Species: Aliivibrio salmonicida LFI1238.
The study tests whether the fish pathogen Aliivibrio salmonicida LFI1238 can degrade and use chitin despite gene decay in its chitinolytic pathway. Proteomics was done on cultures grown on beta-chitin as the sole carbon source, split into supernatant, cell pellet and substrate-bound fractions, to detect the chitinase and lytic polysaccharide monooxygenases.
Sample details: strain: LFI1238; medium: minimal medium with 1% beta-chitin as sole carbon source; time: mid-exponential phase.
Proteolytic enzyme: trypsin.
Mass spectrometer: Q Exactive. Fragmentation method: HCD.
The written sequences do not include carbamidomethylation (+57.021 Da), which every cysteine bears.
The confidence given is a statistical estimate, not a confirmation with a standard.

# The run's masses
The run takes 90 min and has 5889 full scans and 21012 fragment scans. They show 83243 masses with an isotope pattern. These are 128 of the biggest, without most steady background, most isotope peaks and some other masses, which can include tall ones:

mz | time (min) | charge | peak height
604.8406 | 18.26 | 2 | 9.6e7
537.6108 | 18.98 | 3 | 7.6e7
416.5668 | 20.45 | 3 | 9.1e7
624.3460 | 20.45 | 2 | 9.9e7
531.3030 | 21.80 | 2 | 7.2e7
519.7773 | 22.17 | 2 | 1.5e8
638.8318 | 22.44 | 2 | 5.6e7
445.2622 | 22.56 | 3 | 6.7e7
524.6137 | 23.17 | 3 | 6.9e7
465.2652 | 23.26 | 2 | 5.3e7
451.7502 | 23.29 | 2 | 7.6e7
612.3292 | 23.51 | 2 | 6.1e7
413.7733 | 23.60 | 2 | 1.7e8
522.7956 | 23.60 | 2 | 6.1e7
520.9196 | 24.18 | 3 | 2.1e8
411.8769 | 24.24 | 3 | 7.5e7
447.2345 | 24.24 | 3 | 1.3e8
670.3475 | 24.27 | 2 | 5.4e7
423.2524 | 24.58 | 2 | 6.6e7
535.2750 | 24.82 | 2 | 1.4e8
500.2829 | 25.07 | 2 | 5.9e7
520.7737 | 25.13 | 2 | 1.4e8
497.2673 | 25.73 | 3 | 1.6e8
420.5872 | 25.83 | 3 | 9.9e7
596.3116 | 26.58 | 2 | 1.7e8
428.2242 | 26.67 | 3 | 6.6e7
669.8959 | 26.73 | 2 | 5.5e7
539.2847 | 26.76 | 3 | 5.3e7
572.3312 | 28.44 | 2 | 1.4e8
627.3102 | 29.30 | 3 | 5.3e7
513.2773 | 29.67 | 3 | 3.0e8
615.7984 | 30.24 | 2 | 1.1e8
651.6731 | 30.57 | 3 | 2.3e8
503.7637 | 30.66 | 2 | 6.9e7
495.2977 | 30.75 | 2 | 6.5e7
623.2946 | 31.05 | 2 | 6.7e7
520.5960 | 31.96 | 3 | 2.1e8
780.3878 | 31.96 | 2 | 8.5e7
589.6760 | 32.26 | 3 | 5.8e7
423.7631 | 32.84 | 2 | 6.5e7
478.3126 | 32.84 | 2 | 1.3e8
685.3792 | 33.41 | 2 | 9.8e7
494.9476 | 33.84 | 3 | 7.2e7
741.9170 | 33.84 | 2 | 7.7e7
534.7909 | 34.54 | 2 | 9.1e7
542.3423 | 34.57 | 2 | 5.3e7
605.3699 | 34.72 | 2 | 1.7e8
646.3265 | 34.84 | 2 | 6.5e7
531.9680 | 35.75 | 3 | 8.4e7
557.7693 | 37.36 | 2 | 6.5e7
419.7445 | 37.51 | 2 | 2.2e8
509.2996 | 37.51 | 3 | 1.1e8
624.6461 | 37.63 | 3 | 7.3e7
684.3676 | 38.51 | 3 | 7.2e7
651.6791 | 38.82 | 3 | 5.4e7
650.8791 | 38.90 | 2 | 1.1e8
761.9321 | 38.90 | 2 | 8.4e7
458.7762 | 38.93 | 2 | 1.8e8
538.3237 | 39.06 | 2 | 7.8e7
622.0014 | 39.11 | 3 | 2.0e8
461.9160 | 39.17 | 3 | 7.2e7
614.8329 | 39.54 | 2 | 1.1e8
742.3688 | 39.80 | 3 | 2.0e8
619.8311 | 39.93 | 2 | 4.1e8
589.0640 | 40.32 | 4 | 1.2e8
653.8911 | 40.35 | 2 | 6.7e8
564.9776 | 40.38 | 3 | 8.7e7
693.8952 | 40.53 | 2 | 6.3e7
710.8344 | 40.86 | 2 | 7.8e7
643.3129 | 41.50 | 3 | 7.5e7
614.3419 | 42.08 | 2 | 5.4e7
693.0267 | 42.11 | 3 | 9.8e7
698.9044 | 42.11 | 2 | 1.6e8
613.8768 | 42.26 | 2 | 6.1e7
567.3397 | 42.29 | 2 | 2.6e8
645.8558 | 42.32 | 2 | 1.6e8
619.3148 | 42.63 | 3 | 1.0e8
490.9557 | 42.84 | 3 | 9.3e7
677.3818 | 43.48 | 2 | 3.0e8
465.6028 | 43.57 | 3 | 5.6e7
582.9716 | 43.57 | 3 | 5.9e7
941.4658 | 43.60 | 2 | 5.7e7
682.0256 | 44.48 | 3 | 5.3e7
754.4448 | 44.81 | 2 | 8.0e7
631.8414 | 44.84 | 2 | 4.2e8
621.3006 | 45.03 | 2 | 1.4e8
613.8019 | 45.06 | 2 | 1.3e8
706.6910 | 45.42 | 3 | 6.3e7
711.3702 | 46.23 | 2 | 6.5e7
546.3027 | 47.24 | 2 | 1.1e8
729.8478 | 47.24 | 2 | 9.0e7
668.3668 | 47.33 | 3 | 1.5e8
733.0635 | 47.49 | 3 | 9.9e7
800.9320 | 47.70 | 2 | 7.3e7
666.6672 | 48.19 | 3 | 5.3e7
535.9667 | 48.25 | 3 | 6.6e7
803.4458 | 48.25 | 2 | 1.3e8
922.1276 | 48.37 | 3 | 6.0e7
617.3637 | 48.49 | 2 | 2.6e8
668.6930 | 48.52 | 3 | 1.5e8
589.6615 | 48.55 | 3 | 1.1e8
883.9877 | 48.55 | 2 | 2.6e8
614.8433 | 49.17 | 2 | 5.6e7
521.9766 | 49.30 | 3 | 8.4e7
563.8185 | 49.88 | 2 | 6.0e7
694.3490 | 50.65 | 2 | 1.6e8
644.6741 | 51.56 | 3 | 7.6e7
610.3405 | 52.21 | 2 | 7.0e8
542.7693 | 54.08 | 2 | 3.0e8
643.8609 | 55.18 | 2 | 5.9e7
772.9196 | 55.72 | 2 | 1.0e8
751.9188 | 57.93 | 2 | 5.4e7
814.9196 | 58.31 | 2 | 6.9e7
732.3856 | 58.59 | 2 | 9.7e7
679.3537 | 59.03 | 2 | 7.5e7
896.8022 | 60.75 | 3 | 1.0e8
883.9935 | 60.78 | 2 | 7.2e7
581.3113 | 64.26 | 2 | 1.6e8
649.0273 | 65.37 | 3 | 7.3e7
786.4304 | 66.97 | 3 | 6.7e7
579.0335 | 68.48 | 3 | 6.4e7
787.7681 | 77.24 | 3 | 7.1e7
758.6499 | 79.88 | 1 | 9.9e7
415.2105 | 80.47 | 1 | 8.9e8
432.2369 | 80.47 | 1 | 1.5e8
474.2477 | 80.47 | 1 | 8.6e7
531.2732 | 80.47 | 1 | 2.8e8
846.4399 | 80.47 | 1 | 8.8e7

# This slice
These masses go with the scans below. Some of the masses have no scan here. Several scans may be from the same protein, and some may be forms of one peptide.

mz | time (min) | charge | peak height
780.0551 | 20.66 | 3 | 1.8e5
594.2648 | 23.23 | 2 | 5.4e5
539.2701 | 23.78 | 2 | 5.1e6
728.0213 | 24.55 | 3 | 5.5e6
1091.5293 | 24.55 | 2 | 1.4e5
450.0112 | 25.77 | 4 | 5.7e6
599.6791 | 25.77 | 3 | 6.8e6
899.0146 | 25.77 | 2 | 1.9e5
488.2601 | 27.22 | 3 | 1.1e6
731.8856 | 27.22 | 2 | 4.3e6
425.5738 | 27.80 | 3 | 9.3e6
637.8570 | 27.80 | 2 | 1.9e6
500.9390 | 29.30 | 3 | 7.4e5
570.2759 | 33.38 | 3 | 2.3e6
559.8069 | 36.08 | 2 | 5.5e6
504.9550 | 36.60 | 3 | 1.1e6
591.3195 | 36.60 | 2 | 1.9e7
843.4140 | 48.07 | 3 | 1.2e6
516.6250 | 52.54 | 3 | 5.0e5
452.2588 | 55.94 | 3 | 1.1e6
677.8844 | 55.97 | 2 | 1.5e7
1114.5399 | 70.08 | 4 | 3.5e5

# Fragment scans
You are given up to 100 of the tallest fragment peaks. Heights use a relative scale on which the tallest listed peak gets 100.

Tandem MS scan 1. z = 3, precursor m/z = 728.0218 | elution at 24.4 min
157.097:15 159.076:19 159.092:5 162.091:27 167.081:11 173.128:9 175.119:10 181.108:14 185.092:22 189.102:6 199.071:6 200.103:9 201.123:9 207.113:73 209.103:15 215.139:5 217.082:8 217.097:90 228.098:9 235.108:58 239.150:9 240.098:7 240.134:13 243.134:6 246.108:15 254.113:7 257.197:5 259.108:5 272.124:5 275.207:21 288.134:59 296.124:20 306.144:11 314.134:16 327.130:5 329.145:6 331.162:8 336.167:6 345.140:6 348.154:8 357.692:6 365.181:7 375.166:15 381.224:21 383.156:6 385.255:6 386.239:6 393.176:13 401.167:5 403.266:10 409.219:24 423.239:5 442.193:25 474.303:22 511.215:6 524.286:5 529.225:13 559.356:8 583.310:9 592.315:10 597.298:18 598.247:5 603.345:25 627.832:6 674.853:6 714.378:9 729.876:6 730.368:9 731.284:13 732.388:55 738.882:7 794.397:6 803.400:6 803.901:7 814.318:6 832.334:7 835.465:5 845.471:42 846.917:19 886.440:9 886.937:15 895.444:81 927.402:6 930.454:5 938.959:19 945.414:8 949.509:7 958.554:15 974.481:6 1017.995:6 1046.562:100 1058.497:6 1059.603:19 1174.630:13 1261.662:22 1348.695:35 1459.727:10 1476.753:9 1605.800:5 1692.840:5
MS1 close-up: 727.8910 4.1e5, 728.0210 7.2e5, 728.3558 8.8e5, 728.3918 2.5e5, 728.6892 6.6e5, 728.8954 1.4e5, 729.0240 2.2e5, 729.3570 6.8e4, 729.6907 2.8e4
Peptide: FSASPSEQSSDTLIEEAQKK [confident, 99%]
Annotated peaks: b2-H2O at 217.097 | y16++ at 895.444 | a2 at 207.113 | b3-H2O at 288.134 | b2 at 235.108 | y6 at 732.388 | y7 at 845.471 | y12 at 1348.695 | int(PSEQ) at 442.193 | y5 at 603.345 | y11 at 1261.662 | y4 at 474.303 | int(SP) at 185.092 | y2 at 275.207 | int(PSE-H2O) at 296.124 | y17++ at 938.959 | int(SA) at 159.076 | y9 at 1059.603 | y15++ at 846.917 | int(PSE) at 314.134 | int(SP-CO) at 157.097 | b4-H2O at 375.166 | y16-NH3++ at 886.937 | int(SAS) at 246.108 | y8 at 958.554 | int(PSEQS) at 529.225 | b4 at 393.176 | y10 at 1174.630 | int(SP-H2O) at 167.081 | b3 at 306.144 | y13-NH3 at 1459.727 | y3 at 403.266 | y16-H2O++ at 886.440 | int(SAS-H2O) at 228.098 | y13-NH3++ at 730.368 | int(AQ) at 200.103 | y13 at 1476.753 | y6-H2O at 714.378 | int(SE) at 217.082 | y14++ 13C at 803.901 | a4 at 365.181 | y13++ at 738.882 | int(SPS-H2O) at 254.113 | y12++ at 674.853 | y18++ at 974.481 | y14++ at 803.400 | y3-H2O at 385.255 | y3-NH3 at 386.239 | int(SE-H2O) at 199.071 | int(SEQ) at 345.140 | y14-H2O++ at 794.397 | y19++ at 1017.995 | y6-H2O++ at 357.692 | y13-H2O++ at 729.876 | int(IE) at 243.134 | int(EAQ) at 329.145 | int(SEQ-H2O) at 327.130 | y17-NH3++ at 930.454 | int(TL) at 215.139 | y2-H2O at 257.197 | y7++ at 423.239 | int(SPSE) at 401.167 | int(SPS) at 272.124 | y15 at 1692.840 | y14 at 1605.800
Likely co-fragmented peptide: TVAHPNFEGTLIR [z=2] - y1 at 175.119 | b2 at 201.123 | b4 at 409.219 | y5 at 559.356 | y7 at 835.465 | y8 at 949.509 | y9 at 1046.562

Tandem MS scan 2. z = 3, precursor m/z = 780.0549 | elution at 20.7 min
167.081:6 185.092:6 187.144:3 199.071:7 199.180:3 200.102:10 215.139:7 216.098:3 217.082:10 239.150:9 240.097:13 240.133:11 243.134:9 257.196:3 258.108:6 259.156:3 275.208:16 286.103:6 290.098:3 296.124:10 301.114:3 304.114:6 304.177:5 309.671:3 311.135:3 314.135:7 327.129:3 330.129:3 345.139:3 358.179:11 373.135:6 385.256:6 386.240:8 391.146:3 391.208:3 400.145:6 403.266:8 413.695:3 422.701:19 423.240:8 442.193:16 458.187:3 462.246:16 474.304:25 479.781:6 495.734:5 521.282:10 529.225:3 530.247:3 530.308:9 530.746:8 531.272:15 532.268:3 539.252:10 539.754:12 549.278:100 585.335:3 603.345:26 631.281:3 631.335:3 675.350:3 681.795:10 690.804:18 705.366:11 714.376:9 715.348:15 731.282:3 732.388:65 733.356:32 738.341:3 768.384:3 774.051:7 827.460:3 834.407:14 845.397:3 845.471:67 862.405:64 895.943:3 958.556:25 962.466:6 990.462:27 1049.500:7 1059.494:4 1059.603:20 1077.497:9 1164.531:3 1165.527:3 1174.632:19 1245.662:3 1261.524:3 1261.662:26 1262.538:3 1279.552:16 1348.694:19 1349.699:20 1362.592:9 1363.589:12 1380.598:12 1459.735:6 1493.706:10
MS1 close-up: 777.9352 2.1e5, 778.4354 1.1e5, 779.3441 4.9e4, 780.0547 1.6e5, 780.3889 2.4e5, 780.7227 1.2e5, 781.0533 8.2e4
Compared with scan 1, this peptide measures about 156.10 Da heavier. Recurring here: that scan's y6, y7, y7++, y8, y9, y10, y11 and y12. Shifted by that mass: scan 1's b2 to 391.208 (b3 here), b3 to 462.246 (b4 here), b4 to 549.278 (b5 here).
Peptide: RFSASPSEQSSDTLIEEAQKK [confident, 99%]
Annotated peaks: b5 at 549.278 | y7 at 845.471 | y6 at 732.388 | b8 at 862.405 | b7 at 733.356 | b9 at 990.462 | y5 at 603.345 | y11 at 1261.662 | y8 at 958.556 | y4 at 474.304 | y12 13C at 1349.699 | y9 at 1059.603 | b8-H2O++ at 422.701 | y12 at 1348.694 | y10 at 1174.632 | b13++ at 690.804 | b12 at 1279.552 | b4 at 462.246 | y2 at 275.208 | int(PSEQ) at 442.193 | b7-H2O at 715.348 | b5-H2O at 531.272 | a8 at 834.407 | int(EQ-H2O) at 240.097 | b10++ 13C at 539.754 | b13 at 1380.598 | b13-H2O 13C at 1363.589 | a7 at 705.366 | b7-H2O++ at 358.179 | int(SE) at 217.082 | int(AQ) at 200.102 | a5 at 521.282 | b13-H2O++ at 681.795 | int(PSE-H2O) at 296.124 | b10++ at 539.252 | y9++ at 530.308 | b10 at 1077.497 | b13-H2O at 1362.592 | int(IE) at 243.134 | y6-H2O at 714.376 | y3 at 403.266 | y3-NH3 at 386.240 | y7++ at 423.240 | precursor-H2O+++ at 774.051 | int(SE-H2O) at 199.071 | int(TL) at 215.139 | a10 at 1049.500 | int(PSE) at 314.135 | y8++ at 479.781 | int(SDT-H2O) at 286.103 | a9 at 962.466 | y3-H2O at 385.256 | int(EQ) at 258.108 | y13-NH3 at 1459.735 | int(SP) at 185.092 | int(SDT) at 304.114 | int(SP-H2O) at 167.081 | b9++ at 495.734 | b2 at 304.177 | b10-H2O at 1059.494 | int(QS) at 216.098 | int(TL-CO) at 187.144 | int(EEA) at 330.129 | b10-H2O++ at 530.247 | b11 13C at 1165.527 | b14-H2O++ at 738.341 | b12-H2O++ at 631.281 | b3 at 391.208 | b11 at 1164.531 | y5-H2O at 585.335 | y11++ at 631.335 | int(SSDT) at 391.146 | b12-NH3 at 1262.538 | y2-H2O at 257.196 | int(SEQ-H2O) at 327.129 | int(EEAQ) at 458.187 | int(SEQ) at 345.139 | int(PSEQS) at 529.225 | y7-H2O at 827.460 | int(SSD) at 290.098

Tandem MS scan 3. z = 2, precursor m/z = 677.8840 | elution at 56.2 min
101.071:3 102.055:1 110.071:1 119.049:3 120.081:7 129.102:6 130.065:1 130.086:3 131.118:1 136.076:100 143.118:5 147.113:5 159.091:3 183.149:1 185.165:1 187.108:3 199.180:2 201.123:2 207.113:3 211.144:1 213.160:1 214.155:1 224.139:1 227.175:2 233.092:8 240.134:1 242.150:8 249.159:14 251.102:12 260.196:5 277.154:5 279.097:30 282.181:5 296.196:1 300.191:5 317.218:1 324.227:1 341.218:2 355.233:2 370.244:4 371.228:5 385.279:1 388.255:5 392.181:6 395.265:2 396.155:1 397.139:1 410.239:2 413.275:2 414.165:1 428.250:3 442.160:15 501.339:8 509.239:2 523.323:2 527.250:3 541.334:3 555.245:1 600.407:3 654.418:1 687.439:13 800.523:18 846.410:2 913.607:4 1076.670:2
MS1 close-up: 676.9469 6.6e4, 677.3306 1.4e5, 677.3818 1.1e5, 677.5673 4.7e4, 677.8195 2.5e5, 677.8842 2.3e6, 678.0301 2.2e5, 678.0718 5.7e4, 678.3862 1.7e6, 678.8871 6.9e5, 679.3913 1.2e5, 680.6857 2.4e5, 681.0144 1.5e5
Peptide: YDYILSVLQLK [confident, 99%]
Annotated peaks: Imm-Y at 136.076 | b2 at 279.097 | y7 at 800.523 | b3 at 442.160 | int(YI-CO) at 249.159 | y6 at 687.439 | a2 at 251.102 | y4 at 501.339 | int(LQ) at 242.150 | y1-H2O at 129.102 | int(DYI) at 392.181 | int(YI) at 277.154 | y2 at 260.196 | y3 at 388.255 | y1 at 147.113 | int(LSV) at 300.191 | int(LSV-H2O) at 282.181 | y3-NH3 at 371.228 | y8 at 913.607 | y3-H2O at 370.244 | int(SVLQ) at 428.250 | y5 at 600.407 | int(SV) at 187.108 | y1-NH3 at 130.086 | a4 at 527.250 | Imm-Q at 101.071 | int(ILSV) at 413.275 | int(LS) at 201.123 | int(VLQ) at 341.218 | y9 at 1076.670 | int(LQL) at 355.233 | int(IL) at 227.175 | int(IL-CO) at 199.180 | int(LQ-CO) at 214.155 | int(VL) at 213.160 | b4 at 555.245 | a3 at 414.165 | int(VL-CO) at 185.165

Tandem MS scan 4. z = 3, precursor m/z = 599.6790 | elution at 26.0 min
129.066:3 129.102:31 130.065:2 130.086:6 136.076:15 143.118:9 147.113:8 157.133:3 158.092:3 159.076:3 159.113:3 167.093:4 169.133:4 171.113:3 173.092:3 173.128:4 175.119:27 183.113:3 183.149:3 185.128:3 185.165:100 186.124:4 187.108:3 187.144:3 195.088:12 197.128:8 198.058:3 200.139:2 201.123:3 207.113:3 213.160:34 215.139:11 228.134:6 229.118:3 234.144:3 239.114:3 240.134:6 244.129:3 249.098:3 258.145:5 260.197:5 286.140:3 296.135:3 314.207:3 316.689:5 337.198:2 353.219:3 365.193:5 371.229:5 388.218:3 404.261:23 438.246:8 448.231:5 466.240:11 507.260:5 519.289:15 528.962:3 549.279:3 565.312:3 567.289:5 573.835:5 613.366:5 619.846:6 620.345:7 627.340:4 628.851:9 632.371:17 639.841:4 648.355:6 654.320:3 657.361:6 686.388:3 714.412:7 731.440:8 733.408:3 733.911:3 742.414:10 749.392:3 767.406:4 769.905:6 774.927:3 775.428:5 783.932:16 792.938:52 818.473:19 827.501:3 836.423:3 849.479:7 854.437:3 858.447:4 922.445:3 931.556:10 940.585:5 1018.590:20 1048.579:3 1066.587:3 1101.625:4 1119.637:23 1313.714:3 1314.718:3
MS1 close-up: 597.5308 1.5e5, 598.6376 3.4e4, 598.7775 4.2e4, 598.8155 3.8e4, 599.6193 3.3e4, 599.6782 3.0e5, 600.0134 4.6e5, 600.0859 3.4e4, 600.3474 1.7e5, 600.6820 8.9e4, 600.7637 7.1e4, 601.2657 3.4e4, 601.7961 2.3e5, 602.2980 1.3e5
Peptide: VITGLGHTSLSVLDTKR [confident, 99%]
Annotated peaks: a2 at 185.165 | y15++ at 792.938 | b2 at 213.160 | y1 at 175.119 | y3 at 404.261 | y10 at 1119.637 | y9 at 1018.590 | y7 at 818.473 | y5 at 632.371 | y15-H2O++ at 783.932 | y4 at 519.289 | int(GH) at 195.088 | int(IT) at 215.139 | y14++ at 742.414 | y8 at 931.556 | int(GL-CO) at 143.118 | y11++ at 628.851 | y6 at 731.440 | int(IT-H2O) at 197.128 | y6-NH3 at 714.412 | y16++ at 849.479 | y11-H2O++ 13C at 620.345 | y11-H2O++ at 619.846 | int(GLG) at 228.134 | y12++ at 657.361 | y12-H2O++ at 648.355 | int(GLGH) at 365.193 | b4 at 371.229 | y5++ at 316.689 | int(SL-CO) at 173.128 | y10-H2O at 1101.625 | int(GH-CO) at 167.093 | int(GHT) at 296.135 | int(SV-CO) at 159.113 | int(SL) at 201.123 | int(IT-CO) at 187.144 | b4-H2O at 353.219 | int(TG) at 159.076 | y14-H2O++ 13C at 733.911 | int(HT) at 239.114 | y12 13C at 1314.718 | y14-H2O++ at 733.408 | b11-H2O at 1048.579 | y15+++ at 528.962 | int(GL) at 171.113 | y12 at 1313.714 | b11 at 1066.587 | int(SV) at 187.108 | y1-NH3 at 158.092 | int(LD) at 229.118 | b3 at 314.207 | int(SL-H2O) at 183.113

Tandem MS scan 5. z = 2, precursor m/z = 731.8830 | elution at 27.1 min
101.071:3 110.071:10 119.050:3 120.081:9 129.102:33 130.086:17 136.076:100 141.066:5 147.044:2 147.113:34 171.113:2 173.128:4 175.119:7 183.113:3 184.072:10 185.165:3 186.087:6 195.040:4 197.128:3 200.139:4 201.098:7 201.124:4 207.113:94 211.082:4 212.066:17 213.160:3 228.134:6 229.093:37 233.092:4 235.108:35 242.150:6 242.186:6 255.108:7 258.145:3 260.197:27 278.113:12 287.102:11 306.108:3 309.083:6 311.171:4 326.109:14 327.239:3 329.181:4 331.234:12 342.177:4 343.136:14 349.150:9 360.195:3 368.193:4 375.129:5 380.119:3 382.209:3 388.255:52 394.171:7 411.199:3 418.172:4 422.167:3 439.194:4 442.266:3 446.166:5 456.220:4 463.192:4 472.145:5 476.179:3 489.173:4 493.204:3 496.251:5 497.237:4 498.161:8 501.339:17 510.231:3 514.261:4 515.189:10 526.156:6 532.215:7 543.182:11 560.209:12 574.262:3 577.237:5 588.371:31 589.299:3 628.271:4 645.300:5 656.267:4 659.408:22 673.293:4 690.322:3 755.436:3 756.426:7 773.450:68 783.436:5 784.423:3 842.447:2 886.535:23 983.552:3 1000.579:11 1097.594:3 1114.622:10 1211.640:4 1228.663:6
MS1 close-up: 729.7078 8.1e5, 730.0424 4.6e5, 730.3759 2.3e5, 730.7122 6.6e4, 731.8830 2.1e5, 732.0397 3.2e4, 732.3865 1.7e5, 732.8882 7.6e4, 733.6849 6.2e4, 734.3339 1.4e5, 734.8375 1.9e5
Peptide: AYNNNINASIGALK [confident, 99%]
Annotated peaks: Imm-Y at 136.076 | a2 at 207.113 | y8 at 773.450 | y4 at 388.255 | int(NN) at 229.093 | b2 at 235.108 | y1 at 147.113 | y1-H2O at 129.102 | y6 at 588.371 | y2 at 260.197 | y9 at 886.535 | y7 at 659.408 | y1-NH3 at 130.086 | y5 at 501.339 | int(NNN) at 343.136 | int(YN) at 278.113 | b5-NH3 at 560.209 | y3 at 331.234 | y10 at 1000.579 | y11 at 1114.622 | b3 at 349.150 | y8-NH3 at 756.426 | int(NN-CO) at 201.098 | int(IGA) at 242.150 | y12 at 1228.663 | int(NI) at 228.134 | int(NA) at 186.087 | y2-H2O at 242.186 | b4-NH3 at 446.166 | b5 at 577.237 | b4 at 463.192 | int(NNNI) at 456.220 | y12-NH3 at 1211.640 | int(NI-CO) at 200.139 | int(SI-CO) at 173.128 | int(NNI) at 342.177 | int(ASIG) at 329.181 | int(SI) at 201.124 | b6-NH3 at 673.293 | b6 at 690.322 | int(SIG) at 258.145 | y8-H2O at 755.436 | y11-NH3 at 1097.594 | int(SI-H2O) at 183.113 | y10-NH3 at 983.552 | int(IG) at 171.113

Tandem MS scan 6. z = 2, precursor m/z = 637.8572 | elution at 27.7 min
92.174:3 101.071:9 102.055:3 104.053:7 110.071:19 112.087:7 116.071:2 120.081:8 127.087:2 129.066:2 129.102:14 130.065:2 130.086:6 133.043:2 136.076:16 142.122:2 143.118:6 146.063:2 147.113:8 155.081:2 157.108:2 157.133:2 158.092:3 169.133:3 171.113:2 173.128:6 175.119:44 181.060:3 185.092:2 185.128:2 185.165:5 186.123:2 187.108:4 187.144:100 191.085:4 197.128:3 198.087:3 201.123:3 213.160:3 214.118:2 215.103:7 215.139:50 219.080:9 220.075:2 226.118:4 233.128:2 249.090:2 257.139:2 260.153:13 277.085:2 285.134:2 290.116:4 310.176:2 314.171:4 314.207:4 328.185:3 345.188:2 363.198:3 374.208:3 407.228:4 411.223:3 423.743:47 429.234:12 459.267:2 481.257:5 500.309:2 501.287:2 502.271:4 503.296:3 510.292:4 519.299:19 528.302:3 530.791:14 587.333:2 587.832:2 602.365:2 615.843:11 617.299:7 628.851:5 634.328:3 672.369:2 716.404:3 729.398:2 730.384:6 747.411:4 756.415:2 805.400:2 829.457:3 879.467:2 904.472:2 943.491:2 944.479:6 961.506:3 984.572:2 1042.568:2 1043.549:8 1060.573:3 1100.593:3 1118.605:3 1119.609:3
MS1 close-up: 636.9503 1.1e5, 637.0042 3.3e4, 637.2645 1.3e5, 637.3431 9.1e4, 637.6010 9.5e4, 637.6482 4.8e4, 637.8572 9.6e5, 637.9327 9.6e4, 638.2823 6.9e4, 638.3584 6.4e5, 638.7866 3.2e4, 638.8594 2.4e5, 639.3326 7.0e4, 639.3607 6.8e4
Peptide: TIVDVLDSTRR [confident, 99%]
Annotated peaks: a2 at 187.144 | b2 at 215.139 | y7++ at 423.743 | y1 at 175.119 | y4 at 519.299 | y9++ at 530.791 | b4 at 429.234 | y9-NH3 at 1043.549 | int(VD) at 215.103 | Imm-R-NH3 at 112.087 | y5-NH3 at 617.299 | y6-NH3 at 730.384 | precursor-H2O++ at 628.851 | int(IV-CO) at 185.165 | y8++ at 481.257 | y4-NH3 at 502.271 | b5-H2O at 510.292 | b3 at 314.207 | y6 at 747.411 | int(VDV) at 314.171 | int(VD-CO) at 187.108 | int(IVD) at 328.185 | b10 at 1100.593 | int(IV) at 213.160 | b5 at 528.302 | b4-H2O at 411.223 | y1-NH3 at 158.092 | y8 at 961.506 | y9 at 1060.573 | y5 at 634.328 | b2-H2O at 197.128 | y6++ at 374.208 | y7-NH3 at 829.457 | int(STR) at 345.188 | y10++ 13C at 587.832 | y4-H2O at 501.287 | y10++ at 587.333 | y1-H2O at 157.108 | b7 at 756.415 | y9-H2O at 1042.568 | y6-H2O at 729.398 | y8-H2O at 943.491 | a5 at 500.309

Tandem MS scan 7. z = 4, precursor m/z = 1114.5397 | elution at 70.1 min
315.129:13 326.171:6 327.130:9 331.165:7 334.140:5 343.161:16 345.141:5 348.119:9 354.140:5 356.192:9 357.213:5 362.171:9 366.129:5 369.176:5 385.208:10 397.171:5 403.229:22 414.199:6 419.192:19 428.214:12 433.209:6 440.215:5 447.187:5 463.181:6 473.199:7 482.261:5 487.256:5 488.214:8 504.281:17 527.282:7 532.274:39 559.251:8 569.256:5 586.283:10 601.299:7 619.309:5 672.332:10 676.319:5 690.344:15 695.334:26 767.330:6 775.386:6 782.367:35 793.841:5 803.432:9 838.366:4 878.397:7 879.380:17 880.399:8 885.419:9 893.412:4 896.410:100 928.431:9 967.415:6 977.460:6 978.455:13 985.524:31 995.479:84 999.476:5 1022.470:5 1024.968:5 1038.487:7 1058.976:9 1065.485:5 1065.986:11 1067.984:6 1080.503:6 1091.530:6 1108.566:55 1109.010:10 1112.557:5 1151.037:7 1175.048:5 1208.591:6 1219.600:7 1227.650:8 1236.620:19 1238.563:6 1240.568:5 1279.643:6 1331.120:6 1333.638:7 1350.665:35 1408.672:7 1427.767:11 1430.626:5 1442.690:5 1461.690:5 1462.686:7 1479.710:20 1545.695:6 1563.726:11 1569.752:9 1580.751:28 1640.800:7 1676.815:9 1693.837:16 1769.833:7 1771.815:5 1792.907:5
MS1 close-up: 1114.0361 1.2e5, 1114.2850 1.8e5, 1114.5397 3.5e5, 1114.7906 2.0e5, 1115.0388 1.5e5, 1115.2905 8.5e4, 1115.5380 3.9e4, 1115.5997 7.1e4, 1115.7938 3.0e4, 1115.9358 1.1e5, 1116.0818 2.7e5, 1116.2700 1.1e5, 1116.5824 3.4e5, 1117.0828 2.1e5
Peptide: FDVGLSAITDVHDAQAEYDSVLANEVLTENQLVNSYEDLR as its M+2 isotope [confident, 98%]
Annotated peaks: y7 at 896.410 | y8 at 995.479 | y9 at 1108.566 | b5 at 532.274 | y11 at 1350.665 | y6 at 782.367 | y13 at 1580.751 | y5 at 695.334 | y3 at 403.229 | y12 at 1479.710 | b4 at 419.192 | y10 at 1236.620 | a5 at 504.281 | y7-NH3 at 879.380 | y14 at 1693.837 | int(NEV) at 343.161 | b7 at 690.344 | y8-NH3 at 978.455 | int(DAQ) at 315.129 | int(LANE) at 428.214 | y13-NH3 at 1563.726 | b21-NH3++ at 1109.010 | int(DVGL) at 385.208 | b7-H2O at 672.332 | int(NQL) at 356.192 | b20-H2O++ at 1058.976 | b3 at 362.171 | int(YDS-H2O) at 348.119 | b17++ at 885.419 | b15 at 1569.752 | y14-NH3 at 1676.815 | int(TEN-H2O) at 327.130 | b8 at 803.432 | y7-H2O at 878.397 | y11-NH3 at 1333.638 | y10-NH3 at 1219.600 | b16 at 1640.800 | y12-NH3 at 1462.686 | b17 at 1769.833 | b6-H2O at 601.299 | int(TENQ) at 473.199 | b20++ at 1067.984 | b25++ at 1331.120 | y9-NH3 at 1091.530 | y8-H2O at 977.460 | int(ANEV) at 414.199 | int(YDS) at 366.129 | y12-H2O at 1461.690 | b6 at 619.309 | int(VGLS) at 357.213 | int(TEN) at 345.141 | y15 at 1792.907 | y25++ at 1442.690

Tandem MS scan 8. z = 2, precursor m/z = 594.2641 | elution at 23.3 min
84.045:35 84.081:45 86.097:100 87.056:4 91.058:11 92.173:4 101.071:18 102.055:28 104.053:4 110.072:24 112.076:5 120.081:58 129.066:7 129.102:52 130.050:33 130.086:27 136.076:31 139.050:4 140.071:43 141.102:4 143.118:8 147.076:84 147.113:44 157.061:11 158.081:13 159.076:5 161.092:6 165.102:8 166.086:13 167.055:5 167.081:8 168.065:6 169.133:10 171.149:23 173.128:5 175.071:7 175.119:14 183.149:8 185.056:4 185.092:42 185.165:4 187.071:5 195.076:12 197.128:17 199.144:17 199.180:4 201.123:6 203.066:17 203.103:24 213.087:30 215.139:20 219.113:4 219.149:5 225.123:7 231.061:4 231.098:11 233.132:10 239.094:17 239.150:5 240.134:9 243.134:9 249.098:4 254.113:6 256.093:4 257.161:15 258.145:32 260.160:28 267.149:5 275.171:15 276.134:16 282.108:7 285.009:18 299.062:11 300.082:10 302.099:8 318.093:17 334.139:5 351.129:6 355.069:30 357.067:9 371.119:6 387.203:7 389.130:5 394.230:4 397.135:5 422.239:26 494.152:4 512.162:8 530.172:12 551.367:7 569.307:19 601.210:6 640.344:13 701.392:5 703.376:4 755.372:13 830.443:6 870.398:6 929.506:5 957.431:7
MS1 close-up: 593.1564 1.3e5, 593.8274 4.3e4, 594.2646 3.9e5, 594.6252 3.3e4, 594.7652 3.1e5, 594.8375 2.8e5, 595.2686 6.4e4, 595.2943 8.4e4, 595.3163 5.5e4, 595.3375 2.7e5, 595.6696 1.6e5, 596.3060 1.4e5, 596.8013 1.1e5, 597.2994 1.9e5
Peptide: ETSDDAFFQK [confident, 99%]
Annotated peaks: Imm-F at 120.081 | y1-H2O at 129.102 | Imm-K-NH3 at 84.081 | y1 at 147.113 | Imm-E-H2O at 84.045 | y2-NH3 at 258.145 | b2-H2O at 213.087 | a1 at 102.055 | y1-NH3 at 130.086 | y3 at 422.239 | a2 at 203.103 | y4 at 569.307 | Imm-Q at 101.071 | int(SDD) at 318.093 | y2 at 275.171 | y2-H2O at 257.161 | y5 at 640.344 | y6 at 755.372 | b5-H2O at 530.172 | b2 at 231.098 | int(SDD-H2O) at 300.082 | int(DDA) at 302.099 | y8 at 957.431 | y7 at 870.398 | b6-H2O at 601.210 | int(SDDA) at 389.130 | int(DAF) at 334.139

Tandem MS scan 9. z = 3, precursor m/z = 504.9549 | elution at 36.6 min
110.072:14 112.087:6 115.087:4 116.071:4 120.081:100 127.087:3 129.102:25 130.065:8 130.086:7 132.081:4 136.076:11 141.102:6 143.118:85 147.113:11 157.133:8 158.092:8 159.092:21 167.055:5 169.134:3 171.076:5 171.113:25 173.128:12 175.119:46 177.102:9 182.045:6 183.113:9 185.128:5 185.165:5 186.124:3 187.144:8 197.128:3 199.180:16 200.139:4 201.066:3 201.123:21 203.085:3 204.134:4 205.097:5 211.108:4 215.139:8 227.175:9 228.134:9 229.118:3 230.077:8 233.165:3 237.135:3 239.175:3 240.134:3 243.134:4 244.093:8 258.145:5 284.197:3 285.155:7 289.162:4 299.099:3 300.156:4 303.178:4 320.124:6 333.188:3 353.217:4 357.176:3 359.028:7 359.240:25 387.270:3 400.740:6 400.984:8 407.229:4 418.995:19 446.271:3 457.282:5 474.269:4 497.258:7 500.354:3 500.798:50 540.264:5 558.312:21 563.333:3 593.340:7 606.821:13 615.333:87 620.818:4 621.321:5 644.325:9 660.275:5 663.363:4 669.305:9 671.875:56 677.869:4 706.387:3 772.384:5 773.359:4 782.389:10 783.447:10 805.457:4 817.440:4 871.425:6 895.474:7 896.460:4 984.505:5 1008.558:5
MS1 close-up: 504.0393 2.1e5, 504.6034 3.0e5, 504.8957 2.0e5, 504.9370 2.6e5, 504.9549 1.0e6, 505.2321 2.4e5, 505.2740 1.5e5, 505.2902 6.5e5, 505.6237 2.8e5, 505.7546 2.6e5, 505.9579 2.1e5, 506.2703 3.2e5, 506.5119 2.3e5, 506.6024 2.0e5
Peptide: GLINDSLGLRDLAR [confident, 99%]
Annotated peaks: y11++ at 615.333 | a2 at 143.118 | y12++ at 671.875 | y9++ at 500.798 | y1 at 175.119 | y3 at 359.240 | b2 at 171.113 | int(SL) at 201.123 | y10++ at 558.312 | int(LI-CO) at 199.180 | y11-NH3++ at 606.821 | int(SL-CO) at 173.128 | y7-NH3 at 783.447 | int(SL-H2O) at 183.113 | int(LI) at 227.175 | int(IN) at 228.134 | int(ND) at 230.077 | y1-NH3 at 158.092 | int(LA-CO) at 157.133 | Imm-R-NH3 at 112.087 | y7++ at 400.740 | int(SLG) at 258.145 | y8++ at 457.282 | int(LA) at 185.128 | int(IN-CO) at 200.139 | y12-NH3++ at 663.363 | int(DLA) at 300.156 | y4 at 474.269 | int(DL) at 229.118 | b3 at 284.197 | int(SLG-H2O) at 240.134
Likely co-fragmented peptide: FGDAILLLENHNR [z=3] - b2 at 205.097 | y2 at 289.162 | b3 at 320.124 | y4 at 540.264 | y5 at 669.305 | y6 at 782.389 | y7 at 895.474 | y8 at 1008.558

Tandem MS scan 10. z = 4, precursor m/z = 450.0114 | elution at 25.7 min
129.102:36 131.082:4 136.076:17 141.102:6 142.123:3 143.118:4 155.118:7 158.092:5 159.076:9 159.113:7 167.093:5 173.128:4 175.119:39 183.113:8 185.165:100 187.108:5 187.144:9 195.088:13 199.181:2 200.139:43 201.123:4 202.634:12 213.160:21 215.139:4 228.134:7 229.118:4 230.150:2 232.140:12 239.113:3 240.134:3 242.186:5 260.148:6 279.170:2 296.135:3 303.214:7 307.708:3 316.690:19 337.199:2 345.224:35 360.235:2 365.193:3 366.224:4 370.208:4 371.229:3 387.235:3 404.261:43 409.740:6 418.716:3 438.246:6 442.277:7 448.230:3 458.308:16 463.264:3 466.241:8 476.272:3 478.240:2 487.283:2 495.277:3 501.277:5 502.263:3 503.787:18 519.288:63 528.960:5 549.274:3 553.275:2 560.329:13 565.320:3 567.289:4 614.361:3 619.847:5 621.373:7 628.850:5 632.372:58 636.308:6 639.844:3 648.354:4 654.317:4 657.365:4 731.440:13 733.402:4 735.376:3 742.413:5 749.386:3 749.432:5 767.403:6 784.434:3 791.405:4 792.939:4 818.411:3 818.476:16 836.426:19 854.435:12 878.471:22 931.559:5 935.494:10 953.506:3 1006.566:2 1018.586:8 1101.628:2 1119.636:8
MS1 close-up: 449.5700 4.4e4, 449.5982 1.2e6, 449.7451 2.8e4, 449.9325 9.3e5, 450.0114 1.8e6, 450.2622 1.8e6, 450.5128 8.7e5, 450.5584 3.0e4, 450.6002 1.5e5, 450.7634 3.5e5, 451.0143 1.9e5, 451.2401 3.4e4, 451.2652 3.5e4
Same neutral mass as scan 4, at another charge and at about the same time. Shared peaks include that scan's y8, y9, y10, y11++, y12++, y14++, y15++ and y15+++.
Peptide: VITGLGHTSLSVLDTKR [confident, 99%]
Annotated peaks: a2 at 185.165 | y4 at 519.288 | y5 at 632.372 | y3 at 404.261 | y1 at 175.119 | b2 at 213.160 | y5++ at 316.690 | y7 at 818.476 | y6 at 731.440 | int(GH) at 195.088 | y3++ at 202.634 | int(IT-CO) at 187.144 | int(TG) at 159.076 | int(SL-H2O) at 183.113 | y10 at 1119.636 | y9 at 1018.586 | int(SV-CO) at 159.113 | y2 at 303.214 | y4++ at 260.148 | y7++ at 409.740 | y14++ at 742.413 | y4-H2O at 501.277 | y11-H2O++ at 619.847 | int(GH-CO) at 167.093 | y15+++ at 528.960 | int(SV) at 187.108 | y11++ at 628.850 | y1-NH3 at 158.092 | y8 at 931.559 | int(TG-CO) at 131.082 | y12-H2O++ at 648.354 | int(LD) at 229.118 | int(IT) at 215.139 | y15++ at 792.939 | y6++ at 366.224 | int(SL) at 201.123 | y12++ at 657.365 | y14-H2O++ at 733.402 | int(SL-CO) at 173.128 | int(GHT) at 296.135 | y3-NH3 at 387.235 | int(HT) at 239.113 | y14+++ at 495.277 | y13+++ at 476.272 | b4 at 371.229 | y5-H2O at 614.361 | y4-NH3 at 502.263 | int(GLGH) at 365.193 | y10-H2O at 1101.628 | int(TK) at 230.150
Likely co-fragmented peptide: NIIKEQYLLGR [z=3] - b2 at 228.134 | y2 at 232.140 | y3 at 345.224 | y4 at 458.308 | y5 at 621.373 | y6 at 749.432 | y7 at 878.471 | y8 at 1006.566

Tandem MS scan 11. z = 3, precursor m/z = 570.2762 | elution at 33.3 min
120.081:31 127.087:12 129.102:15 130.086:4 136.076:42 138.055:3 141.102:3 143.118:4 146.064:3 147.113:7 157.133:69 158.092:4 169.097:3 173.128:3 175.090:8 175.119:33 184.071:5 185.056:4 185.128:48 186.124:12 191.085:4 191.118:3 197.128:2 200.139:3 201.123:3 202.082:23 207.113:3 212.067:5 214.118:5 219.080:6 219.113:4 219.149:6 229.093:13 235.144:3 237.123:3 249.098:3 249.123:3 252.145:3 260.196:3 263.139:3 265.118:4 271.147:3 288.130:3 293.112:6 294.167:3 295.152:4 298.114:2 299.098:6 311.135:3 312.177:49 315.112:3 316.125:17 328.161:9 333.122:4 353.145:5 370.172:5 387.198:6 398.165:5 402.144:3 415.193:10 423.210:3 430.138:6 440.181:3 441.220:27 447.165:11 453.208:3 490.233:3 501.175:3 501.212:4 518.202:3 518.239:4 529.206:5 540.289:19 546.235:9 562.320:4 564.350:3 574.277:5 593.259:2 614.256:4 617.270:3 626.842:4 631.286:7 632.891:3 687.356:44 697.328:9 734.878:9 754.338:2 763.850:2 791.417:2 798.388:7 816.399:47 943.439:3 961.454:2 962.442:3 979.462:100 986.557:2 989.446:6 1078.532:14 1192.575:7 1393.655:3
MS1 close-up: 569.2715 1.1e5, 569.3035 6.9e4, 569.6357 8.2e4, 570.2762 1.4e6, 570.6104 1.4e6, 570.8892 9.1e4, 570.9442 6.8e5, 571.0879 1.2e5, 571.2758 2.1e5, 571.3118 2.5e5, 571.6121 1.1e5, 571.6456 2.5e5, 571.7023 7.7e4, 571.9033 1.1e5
Peptide: LAMSNNVYEFVEHR [confident, 99%]
Annotated peaks: y7 at 979.462 | a2 at 157.133 | y2 at 312.177 | b2 at 185.128 | y6 at 816.399 | y5 at 687.356 | Imm-Y at 136.076 | y1 at 175.119 | Imm-F at 120.081 | y3 at 441.220 | int(SN) at 202.082 | y4 at 540.289 | int(SNN) at 316.125 | y8 at 1078.532 | int(NN) at 229.093 | int(NV-CO) at 186.124 | int(MSNN) at 447.165 | int(SNNV) at 415.193 | int(NNV) at 328.161 | y11++ at 697.328 | y9 at 1192.575 | b6 at 631.286 | y6-H2O at 798.388 | int(YE) at 293.112 | int(MS) at 219.080 | int(NV) at 214.118 | int(SN-H2O) at 184.071 | y1-NH3 at 158.092 | y2-NH3 at 295.152 | int(YE-CO) at 265.118 | int(MSN) at 333.122 | int(MS-CO) at 191.085 | b6-NH3 at 614.256 | y7-NH3 at 962.442 | y11 at 1393.655 | int(VY-CO) at 235.144 | y7++ at 490.233 | int(MSN-H2O) at 315.112 | y2-H2O at 294.167 | int(YEF) at 440.181 | y3-H2O at 423.210 | int(VY) at 263.139 | int(SNN-H2O) at 298.114 | y7-H2O at 961.454 | y12-NH3++ at 754.338

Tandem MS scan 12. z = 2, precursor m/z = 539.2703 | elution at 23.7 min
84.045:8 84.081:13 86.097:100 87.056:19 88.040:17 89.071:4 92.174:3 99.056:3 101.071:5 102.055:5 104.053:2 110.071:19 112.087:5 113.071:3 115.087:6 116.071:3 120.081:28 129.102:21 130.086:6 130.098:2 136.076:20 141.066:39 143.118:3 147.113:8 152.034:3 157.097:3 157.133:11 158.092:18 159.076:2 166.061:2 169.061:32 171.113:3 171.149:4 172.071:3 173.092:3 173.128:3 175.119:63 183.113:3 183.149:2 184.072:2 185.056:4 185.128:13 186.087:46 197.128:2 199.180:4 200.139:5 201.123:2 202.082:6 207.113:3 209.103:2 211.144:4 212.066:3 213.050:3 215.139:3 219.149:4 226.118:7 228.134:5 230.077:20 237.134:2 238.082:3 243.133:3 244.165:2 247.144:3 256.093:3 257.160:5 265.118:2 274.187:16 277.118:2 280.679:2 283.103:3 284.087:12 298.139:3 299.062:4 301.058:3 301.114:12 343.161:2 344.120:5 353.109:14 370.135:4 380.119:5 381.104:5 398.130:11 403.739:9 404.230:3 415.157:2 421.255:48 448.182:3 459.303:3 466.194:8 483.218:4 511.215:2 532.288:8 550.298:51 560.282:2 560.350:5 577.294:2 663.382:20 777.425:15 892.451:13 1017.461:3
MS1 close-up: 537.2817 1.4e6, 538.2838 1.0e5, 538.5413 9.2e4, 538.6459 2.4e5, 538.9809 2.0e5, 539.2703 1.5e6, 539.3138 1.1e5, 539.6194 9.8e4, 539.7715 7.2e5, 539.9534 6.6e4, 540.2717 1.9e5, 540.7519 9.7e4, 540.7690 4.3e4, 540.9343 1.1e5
Peptide: ANDNLEFVR [confident, 99%]
Annotated peaks: Imm-L/I at 86.097 | y1 at 175.119 | y4 at 550.298 | y3 at 421.255 | b2 at 186.087 | b2-NH3 at 169.061 | Imm-F at 120.081 | y5 at 663.382 | int(ND) at 230.077 | Imm-N at 87.056 | a2 at 158.092 | Imm-D at 88.040 | y2 at 274.187 | y6 at 777.425 | y7 at 892.451 | b3-NH3 at 284.087 | b3 at 301.114 | b4-NH3 at 398.130 | Imm-E-H2O at 84.045 | y4-H2O at 532.288 | int(ND-CO) at 202.082 | Imm-E at 102.055 | y2-NH3 at 257.160 | int(NL) at 228.134 | int(NDN) at 344.120 | int(NL-CO) at 200.139 | Imm-R-NH3 at 112.087 | int(FV-CO) at 219.149 | b3-H2O at 283.103 | y3-NH3 at 404.230 | int(LE-CO) at 215.139 | int(FV) at 247.144 | int(LE) at 243.133 | int(DNL) at 343.161 | b5-NH3 at 511.215 | b4 at 415.157 | int(EF) at 277.118

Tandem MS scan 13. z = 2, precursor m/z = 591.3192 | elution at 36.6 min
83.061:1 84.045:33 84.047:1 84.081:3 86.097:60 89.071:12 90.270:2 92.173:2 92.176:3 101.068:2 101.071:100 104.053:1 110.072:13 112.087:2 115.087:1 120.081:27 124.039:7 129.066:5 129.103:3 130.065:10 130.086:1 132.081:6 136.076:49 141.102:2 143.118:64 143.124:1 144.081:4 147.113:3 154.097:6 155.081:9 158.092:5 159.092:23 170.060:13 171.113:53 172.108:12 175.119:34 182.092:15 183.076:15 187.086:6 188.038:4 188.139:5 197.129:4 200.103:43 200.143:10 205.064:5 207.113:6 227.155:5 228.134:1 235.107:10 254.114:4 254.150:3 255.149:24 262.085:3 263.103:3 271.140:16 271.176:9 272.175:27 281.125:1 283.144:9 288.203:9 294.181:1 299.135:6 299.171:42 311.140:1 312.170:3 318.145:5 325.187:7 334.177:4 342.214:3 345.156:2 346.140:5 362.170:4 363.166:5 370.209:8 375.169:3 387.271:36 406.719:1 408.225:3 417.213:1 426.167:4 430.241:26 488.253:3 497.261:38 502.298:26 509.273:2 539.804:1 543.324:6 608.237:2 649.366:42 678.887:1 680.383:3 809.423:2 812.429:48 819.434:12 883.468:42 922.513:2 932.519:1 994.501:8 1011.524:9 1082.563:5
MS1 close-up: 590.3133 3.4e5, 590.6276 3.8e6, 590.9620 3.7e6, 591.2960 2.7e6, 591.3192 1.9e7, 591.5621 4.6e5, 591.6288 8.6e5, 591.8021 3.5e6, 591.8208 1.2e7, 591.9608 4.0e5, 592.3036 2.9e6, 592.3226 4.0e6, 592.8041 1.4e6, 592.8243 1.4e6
Peptide: VAQAYFDVLR [confident, 99%]
Annotated peaks: Imm-Q at 101.071 | a2 at 143.118 | Imm-L/I at 86.097 | b2 at 171.113 | Imm-Y at 136.076 | y6 at 812.429 | int(AQ) at 200.103 | y5 at 649.366 | y7 at 883.468 | b3 at 299.171 | y8-H2O++ at 497.261 | y3 at 387.271 | y1 at 175.119 | Imm-Q-NH3 at 84.045 | Imm-F at 120.081 | y4 at 502.298 | int(AQA) at 271.140 | int(AQ-CO) at 172.108 | int(AY) at 235.107 | y2 at 288.203 | a3 at 271.176 | y8 at 1011.524 | int(YF-CO) at 283.144 | b4 at 370.209 | y8-NH3 at 994.501 | y5++ at 325.187 | int(AY-CO) at 207.113 | y1-NH3 at 158.092 | int(QAY) at 363.166 | y9 at 1082.563 | int(YFD) at 426.167 | int(FDV) at 362.170 | a4 at 342.214 | int(FD) at 263.103 | Imm-R-NH3 at 112.087 | y6++ at 406.719 | int(YF) at 311.140
Likely co-fragmented peptide: AGLGM(+15.99)MDGVLEHIPSAR [z=3] - b2 at 129.066 | y4 at 430.241 | y5 at 543.324 | y6 at 680.383 | y7 at 809.423 | y8 at 922.513

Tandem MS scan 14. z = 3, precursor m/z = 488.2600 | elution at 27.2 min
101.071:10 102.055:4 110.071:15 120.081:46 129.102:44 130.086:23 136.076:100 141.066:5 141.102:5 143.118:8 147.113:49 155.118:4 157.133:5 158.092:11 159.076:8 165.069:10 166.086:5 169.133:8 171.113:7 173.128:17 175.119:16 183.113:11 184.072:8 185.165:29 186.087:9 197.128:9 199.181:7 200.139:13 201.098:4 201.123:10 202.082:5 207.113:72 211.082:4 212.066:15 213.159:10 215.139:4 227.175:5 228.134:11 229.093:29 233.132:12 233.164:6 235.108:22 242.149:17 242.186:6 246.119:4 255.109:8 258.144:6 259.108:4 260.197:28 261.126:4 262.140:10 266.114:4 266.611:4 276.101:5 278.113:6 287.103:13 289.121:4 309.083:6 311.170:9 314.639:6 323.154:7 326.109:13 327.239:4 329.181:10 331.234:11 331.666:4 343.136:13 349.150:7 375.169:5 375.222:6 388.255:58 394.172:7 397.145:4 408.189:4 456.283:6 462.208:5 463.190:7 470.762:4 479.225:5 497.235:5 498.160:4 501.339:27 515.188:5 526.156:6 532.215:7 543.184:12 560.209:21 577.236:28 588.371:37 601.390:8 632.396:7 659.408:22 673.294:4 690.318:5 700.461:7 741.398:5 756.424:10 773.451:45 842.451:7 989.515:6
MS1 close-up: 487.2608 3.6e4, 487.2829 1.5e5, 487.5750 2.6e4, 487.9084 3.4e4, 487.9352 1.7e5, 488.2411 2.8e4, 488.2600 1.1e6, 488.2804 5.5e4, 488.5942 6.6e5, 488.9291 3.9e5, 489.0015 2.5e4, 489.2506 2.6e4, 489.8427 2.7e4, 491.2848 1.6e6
The same neutral mass as scan 5, in a different charge state and at about the same time. Recurring here: that scan's y1, y2, y3, y4, y5, y6, y7 and y8.
Peptide: AYNNNINASIGALK [confident, 99%]
Annotated peaks: Imm-Y at 136.076 | a2 at 207.113 | y4 at 388.255 | y1 at 147.113 | y8 at 773.451 | y1-H2O at 129.102 | y6 at 588.371 | int(NN) at 229.093 | b5 at 577.236 | y2 at 260.197 | y5 at 501.339 | y1-NH3 at 130.086 | y7 at 659.408 | b2 at 235.108 | b5-NH3 at 560.209 | int(SI-CO) at 173.128 | int(IGA) at 242.149 | int(NI-CO) at 200.139 | int(NNN) at 343.136 | int(SI-H2O) at 183.113 | int(NA-CO) at 158.092 | int(NI) at 228.134 | y3 at 331.234 | y8-NH3 at 756.424 | int(SI) at 201.123 | int(ASIG) at 329.181 | int(NA) at 186.087 | int(AS) at 159.076 | int(IG-CO) at 143.118 | int(IG) at 171.113 | b4 at 463.190 | b3 at 349.150 | int(YN) at 278.113 | int(SIG) at 258.144 | y2-H2O at 242.186 | b6 at 690.318 | int(AS-H2O) at 141.066 | int(NN-CO) at 201.098 | b6-NH3 at 673.294

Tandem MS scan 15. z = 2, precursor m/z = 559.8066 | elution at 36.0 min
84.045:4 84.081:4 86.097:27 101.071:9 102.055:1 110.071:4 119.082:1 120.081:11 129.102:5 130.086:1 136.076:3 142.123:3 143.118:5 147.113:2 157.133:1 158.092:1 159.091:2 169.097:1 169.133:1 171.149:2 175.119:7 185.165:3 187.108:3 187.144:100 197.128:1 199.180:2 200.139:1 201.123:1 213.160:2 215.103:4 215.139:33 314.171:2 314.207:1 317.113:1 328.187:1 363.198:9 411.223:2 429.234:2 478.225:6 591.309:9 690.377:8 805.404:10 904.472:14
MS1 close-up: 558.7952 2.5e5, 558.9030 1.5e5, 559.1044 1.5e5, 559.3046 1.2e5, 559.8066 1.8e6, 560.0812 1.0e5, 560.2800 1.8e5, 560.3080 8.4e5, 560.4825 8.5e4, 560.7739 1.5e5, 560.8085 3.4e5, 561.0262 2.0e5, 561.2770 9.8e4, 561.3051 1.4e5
Compared with scan 6, this peptide measures about 156.10 Da lighter. Shared peaks include that scan's b2, b3, b4 and y1. Shifted by that mass: that scan's y4 to 363.198 (y3 here), y5 to 478.225 (y4 here), y6 to 591.309 (y5 here), y8 to 805.404 (y7 here), y9 to 904.472 (y8 here).
Peptide: TIVDVLDSTR [confident, 99%]
Annotated peaks: a2 at 187.144 | b2 at 215.139 | Imm-L/I at 86.097 | y8 at 904.472 | y7 at 805.404 | y5 at 591.309 | y3 at 363.198 | y6 at 690.377 | y1 at 175.119 | y4 at 478.225 | int(VD) at 215.103 | int(IV-CO) at 185.165 | int(VD-CO) at 187.108 | int(VDV) at 314.171 | b4 at 429.234 | int(IV) at 213.160 | b4-H2O at 411.223 | int(IVD) at 328.187 | b3 at 314.207 | b2-H2O at 197.128 | y1-NH3 at 158.092

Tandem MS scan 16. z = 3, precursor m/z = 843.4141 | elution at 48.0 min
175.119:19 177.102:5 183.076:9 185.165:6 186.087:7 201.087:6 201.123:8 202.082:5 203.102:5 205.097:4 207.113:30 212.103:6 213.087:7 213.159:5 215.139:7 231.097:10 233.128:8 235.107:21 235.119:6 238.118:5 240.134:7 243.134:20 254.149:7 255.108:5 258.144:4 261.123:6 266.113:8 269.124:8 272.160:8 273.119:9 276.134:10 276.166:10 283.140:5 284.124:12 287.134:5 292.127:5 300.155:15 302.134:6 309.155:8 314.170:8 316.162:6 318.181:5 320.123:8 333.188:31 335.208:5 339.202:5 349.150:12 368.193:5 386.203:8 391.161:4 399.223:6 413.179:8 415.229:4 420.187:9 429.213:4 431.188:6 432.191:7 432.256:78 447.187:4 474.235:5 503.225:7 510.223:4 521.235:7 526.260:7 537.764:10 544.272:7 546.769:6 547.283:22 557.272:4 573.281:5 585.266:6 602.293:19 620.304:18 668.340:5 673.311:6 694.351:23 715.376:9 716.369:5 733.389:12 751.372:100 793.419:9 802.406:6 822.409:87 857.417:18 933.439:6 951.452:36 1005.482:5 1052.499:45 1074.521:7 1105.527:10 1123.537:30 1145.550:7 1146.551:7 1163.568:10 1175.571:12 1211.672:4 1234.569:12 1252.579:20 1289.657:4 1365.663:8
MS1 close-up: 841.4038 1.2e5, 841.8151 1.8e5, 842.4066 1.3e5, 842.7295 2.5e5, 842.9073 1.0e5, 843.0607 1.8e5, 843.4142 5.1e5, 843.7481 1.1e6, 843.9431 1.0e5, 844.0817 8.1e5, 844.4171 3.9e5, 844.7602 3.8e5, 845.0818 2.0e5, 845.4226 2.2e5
Peptide: AYGQTVISANSALEATEAGFDVGTR [confident, 99%]
Annotated peaks: y7 at 751.372 | y8 at 822.409 | y4 at 432.256 | y10 at 1052.499 | y9 at 951.452 | y3 at 333.188 | y11 at 1123.537 | a2 at 207.113 | y6 at 694.351 | y5 at 547.283 | b2 at 235.107 | y12 at 1252.579 | int(LE) at 243.134 | y1 at 175.119 | b6-H2O at 602.293 | b6 at 620.304 | int(YGQ) at 349.150 | b7 at 733.389 | int(EAT-H2O) at 284.124 | y12-H2O at 1234.569 | b12 at 1163.568 | int(TE) at 231.097 | int(AGF) at 276.134 | y2 at 276.166 | y11-H2O at 1105.527 | b4 at 420.187 | b7-H2O at 715.376 | int(EA-H2O) at 183.076 | int(SAN) at 273.119 | int(GQT-H2O) at 269.124 | int(TV) at 201.123 | int(GFD) at 320.123 | int(GQTV) at 386.203 | y13 at 1365.663 | int(ALE) at 314.170 | int(ISA) at 272.160 | int(VGT-H2O) at 240.134 | b5-H2O at 503.225 | b5 at 521.235 | int(GQ) at 186.087 | int(LE-CO) at 215.139 | int(ISA-H2O) at 254.149 | b12-NH3 at 1146.551 | int(TE-H2O) at 213.087 | b11-H2O at 1074.521 | b12-H2O at 1145.550 | y9-H2O at 933.439 | y3-NH3 at 316.162 | int(EAT) at 302.134 | b8-H2O at 802.406 | int(EA) at 201.087 | int(VI-CO) at 185.165 | int(GF-CO) at 177.102 | int(GQT) at 287.134 | int(TE-CO) at 203.102 | b3 at 292.127 | int(NS) at 202.082 | int(VI) at 213.159 | int(SAN-H2O) at 255.108 | int(VGT) at 258.144 | int(AGFD) at 391.161 | int(GF) at 205.097 | y4-NH3 at 415.229

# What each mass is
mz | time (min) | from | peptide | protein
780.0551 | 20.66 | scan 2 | RFSASPSEQSSDTLIEEAQKK | tolC
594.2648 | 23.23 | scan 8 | ETSDDAFFQK | nlpI
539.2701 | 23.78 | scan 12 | ANDNLEFVR | tolC
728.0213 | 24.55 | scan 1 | FSASPSEQSSDTLIEEAQKK | tolC
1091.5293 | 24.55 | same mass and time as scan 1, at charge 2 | FSASPSEQSSDTLIEEAQKK | tolC
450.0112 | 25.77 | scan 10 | VITGLGHTSLSVLDTKR | tolC
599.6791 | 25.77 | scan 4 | VITGLGHTSLSVLDTKR | tolC
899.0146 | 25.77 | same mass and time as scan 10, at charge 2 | VITGLGHTSLSVLDTKR | tolC
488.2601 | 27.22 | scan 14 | AYNNNINASIGALK | tolC
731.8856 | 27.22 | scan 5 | AYNNNINASIGALK | tolC
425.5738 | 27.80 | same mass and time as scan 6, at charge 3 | TIVDVLDSTRR | tolC
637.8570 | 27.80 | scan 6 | TIVDVLDSTRR | tolC
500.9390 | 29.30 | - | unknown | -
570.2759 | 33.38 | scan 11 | LAMSNNVYEFVEHR | nlpI
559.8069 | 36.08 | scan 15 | TIVDVLDSTR | tolC
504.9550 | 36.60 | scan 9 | GLINDSLGLRDLAR | nlpI
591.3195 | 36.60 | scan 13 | VAQAYFDVLR | tolC
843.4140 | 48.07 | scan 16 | AYGQTVISANSALEATEAGFDVGTR | tolC
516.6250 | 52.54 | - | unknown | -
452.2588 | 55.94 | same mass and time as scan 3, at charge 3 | YDYILSVLQLK | tolC
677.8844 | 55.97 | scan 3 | YDYILSVLQLK | tolC
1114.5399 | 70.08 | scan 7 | FDVGLSAITDVHDAQAEYDSVLANEVLTENQLVNSYEDLR as its M+2 isotope | tolC

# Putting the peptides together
- Scans 1, 2, 3, 4, 5, 6, 7, 10, 12, 13, 14, 15 and 16: 11 peptides of Outer membrane protein TolC (tolC, B6ELZ6). These scans cover residues 129-147, 164-240, 342-391 and 404-414 of its 441 residues.
- Scans 8, 9 and 11: 3 peptides of Lipoprotein NlpI (nlpI, B6ENE7). These scans cover residues 71-84, 211-220 and 261-274 of its 327 residues.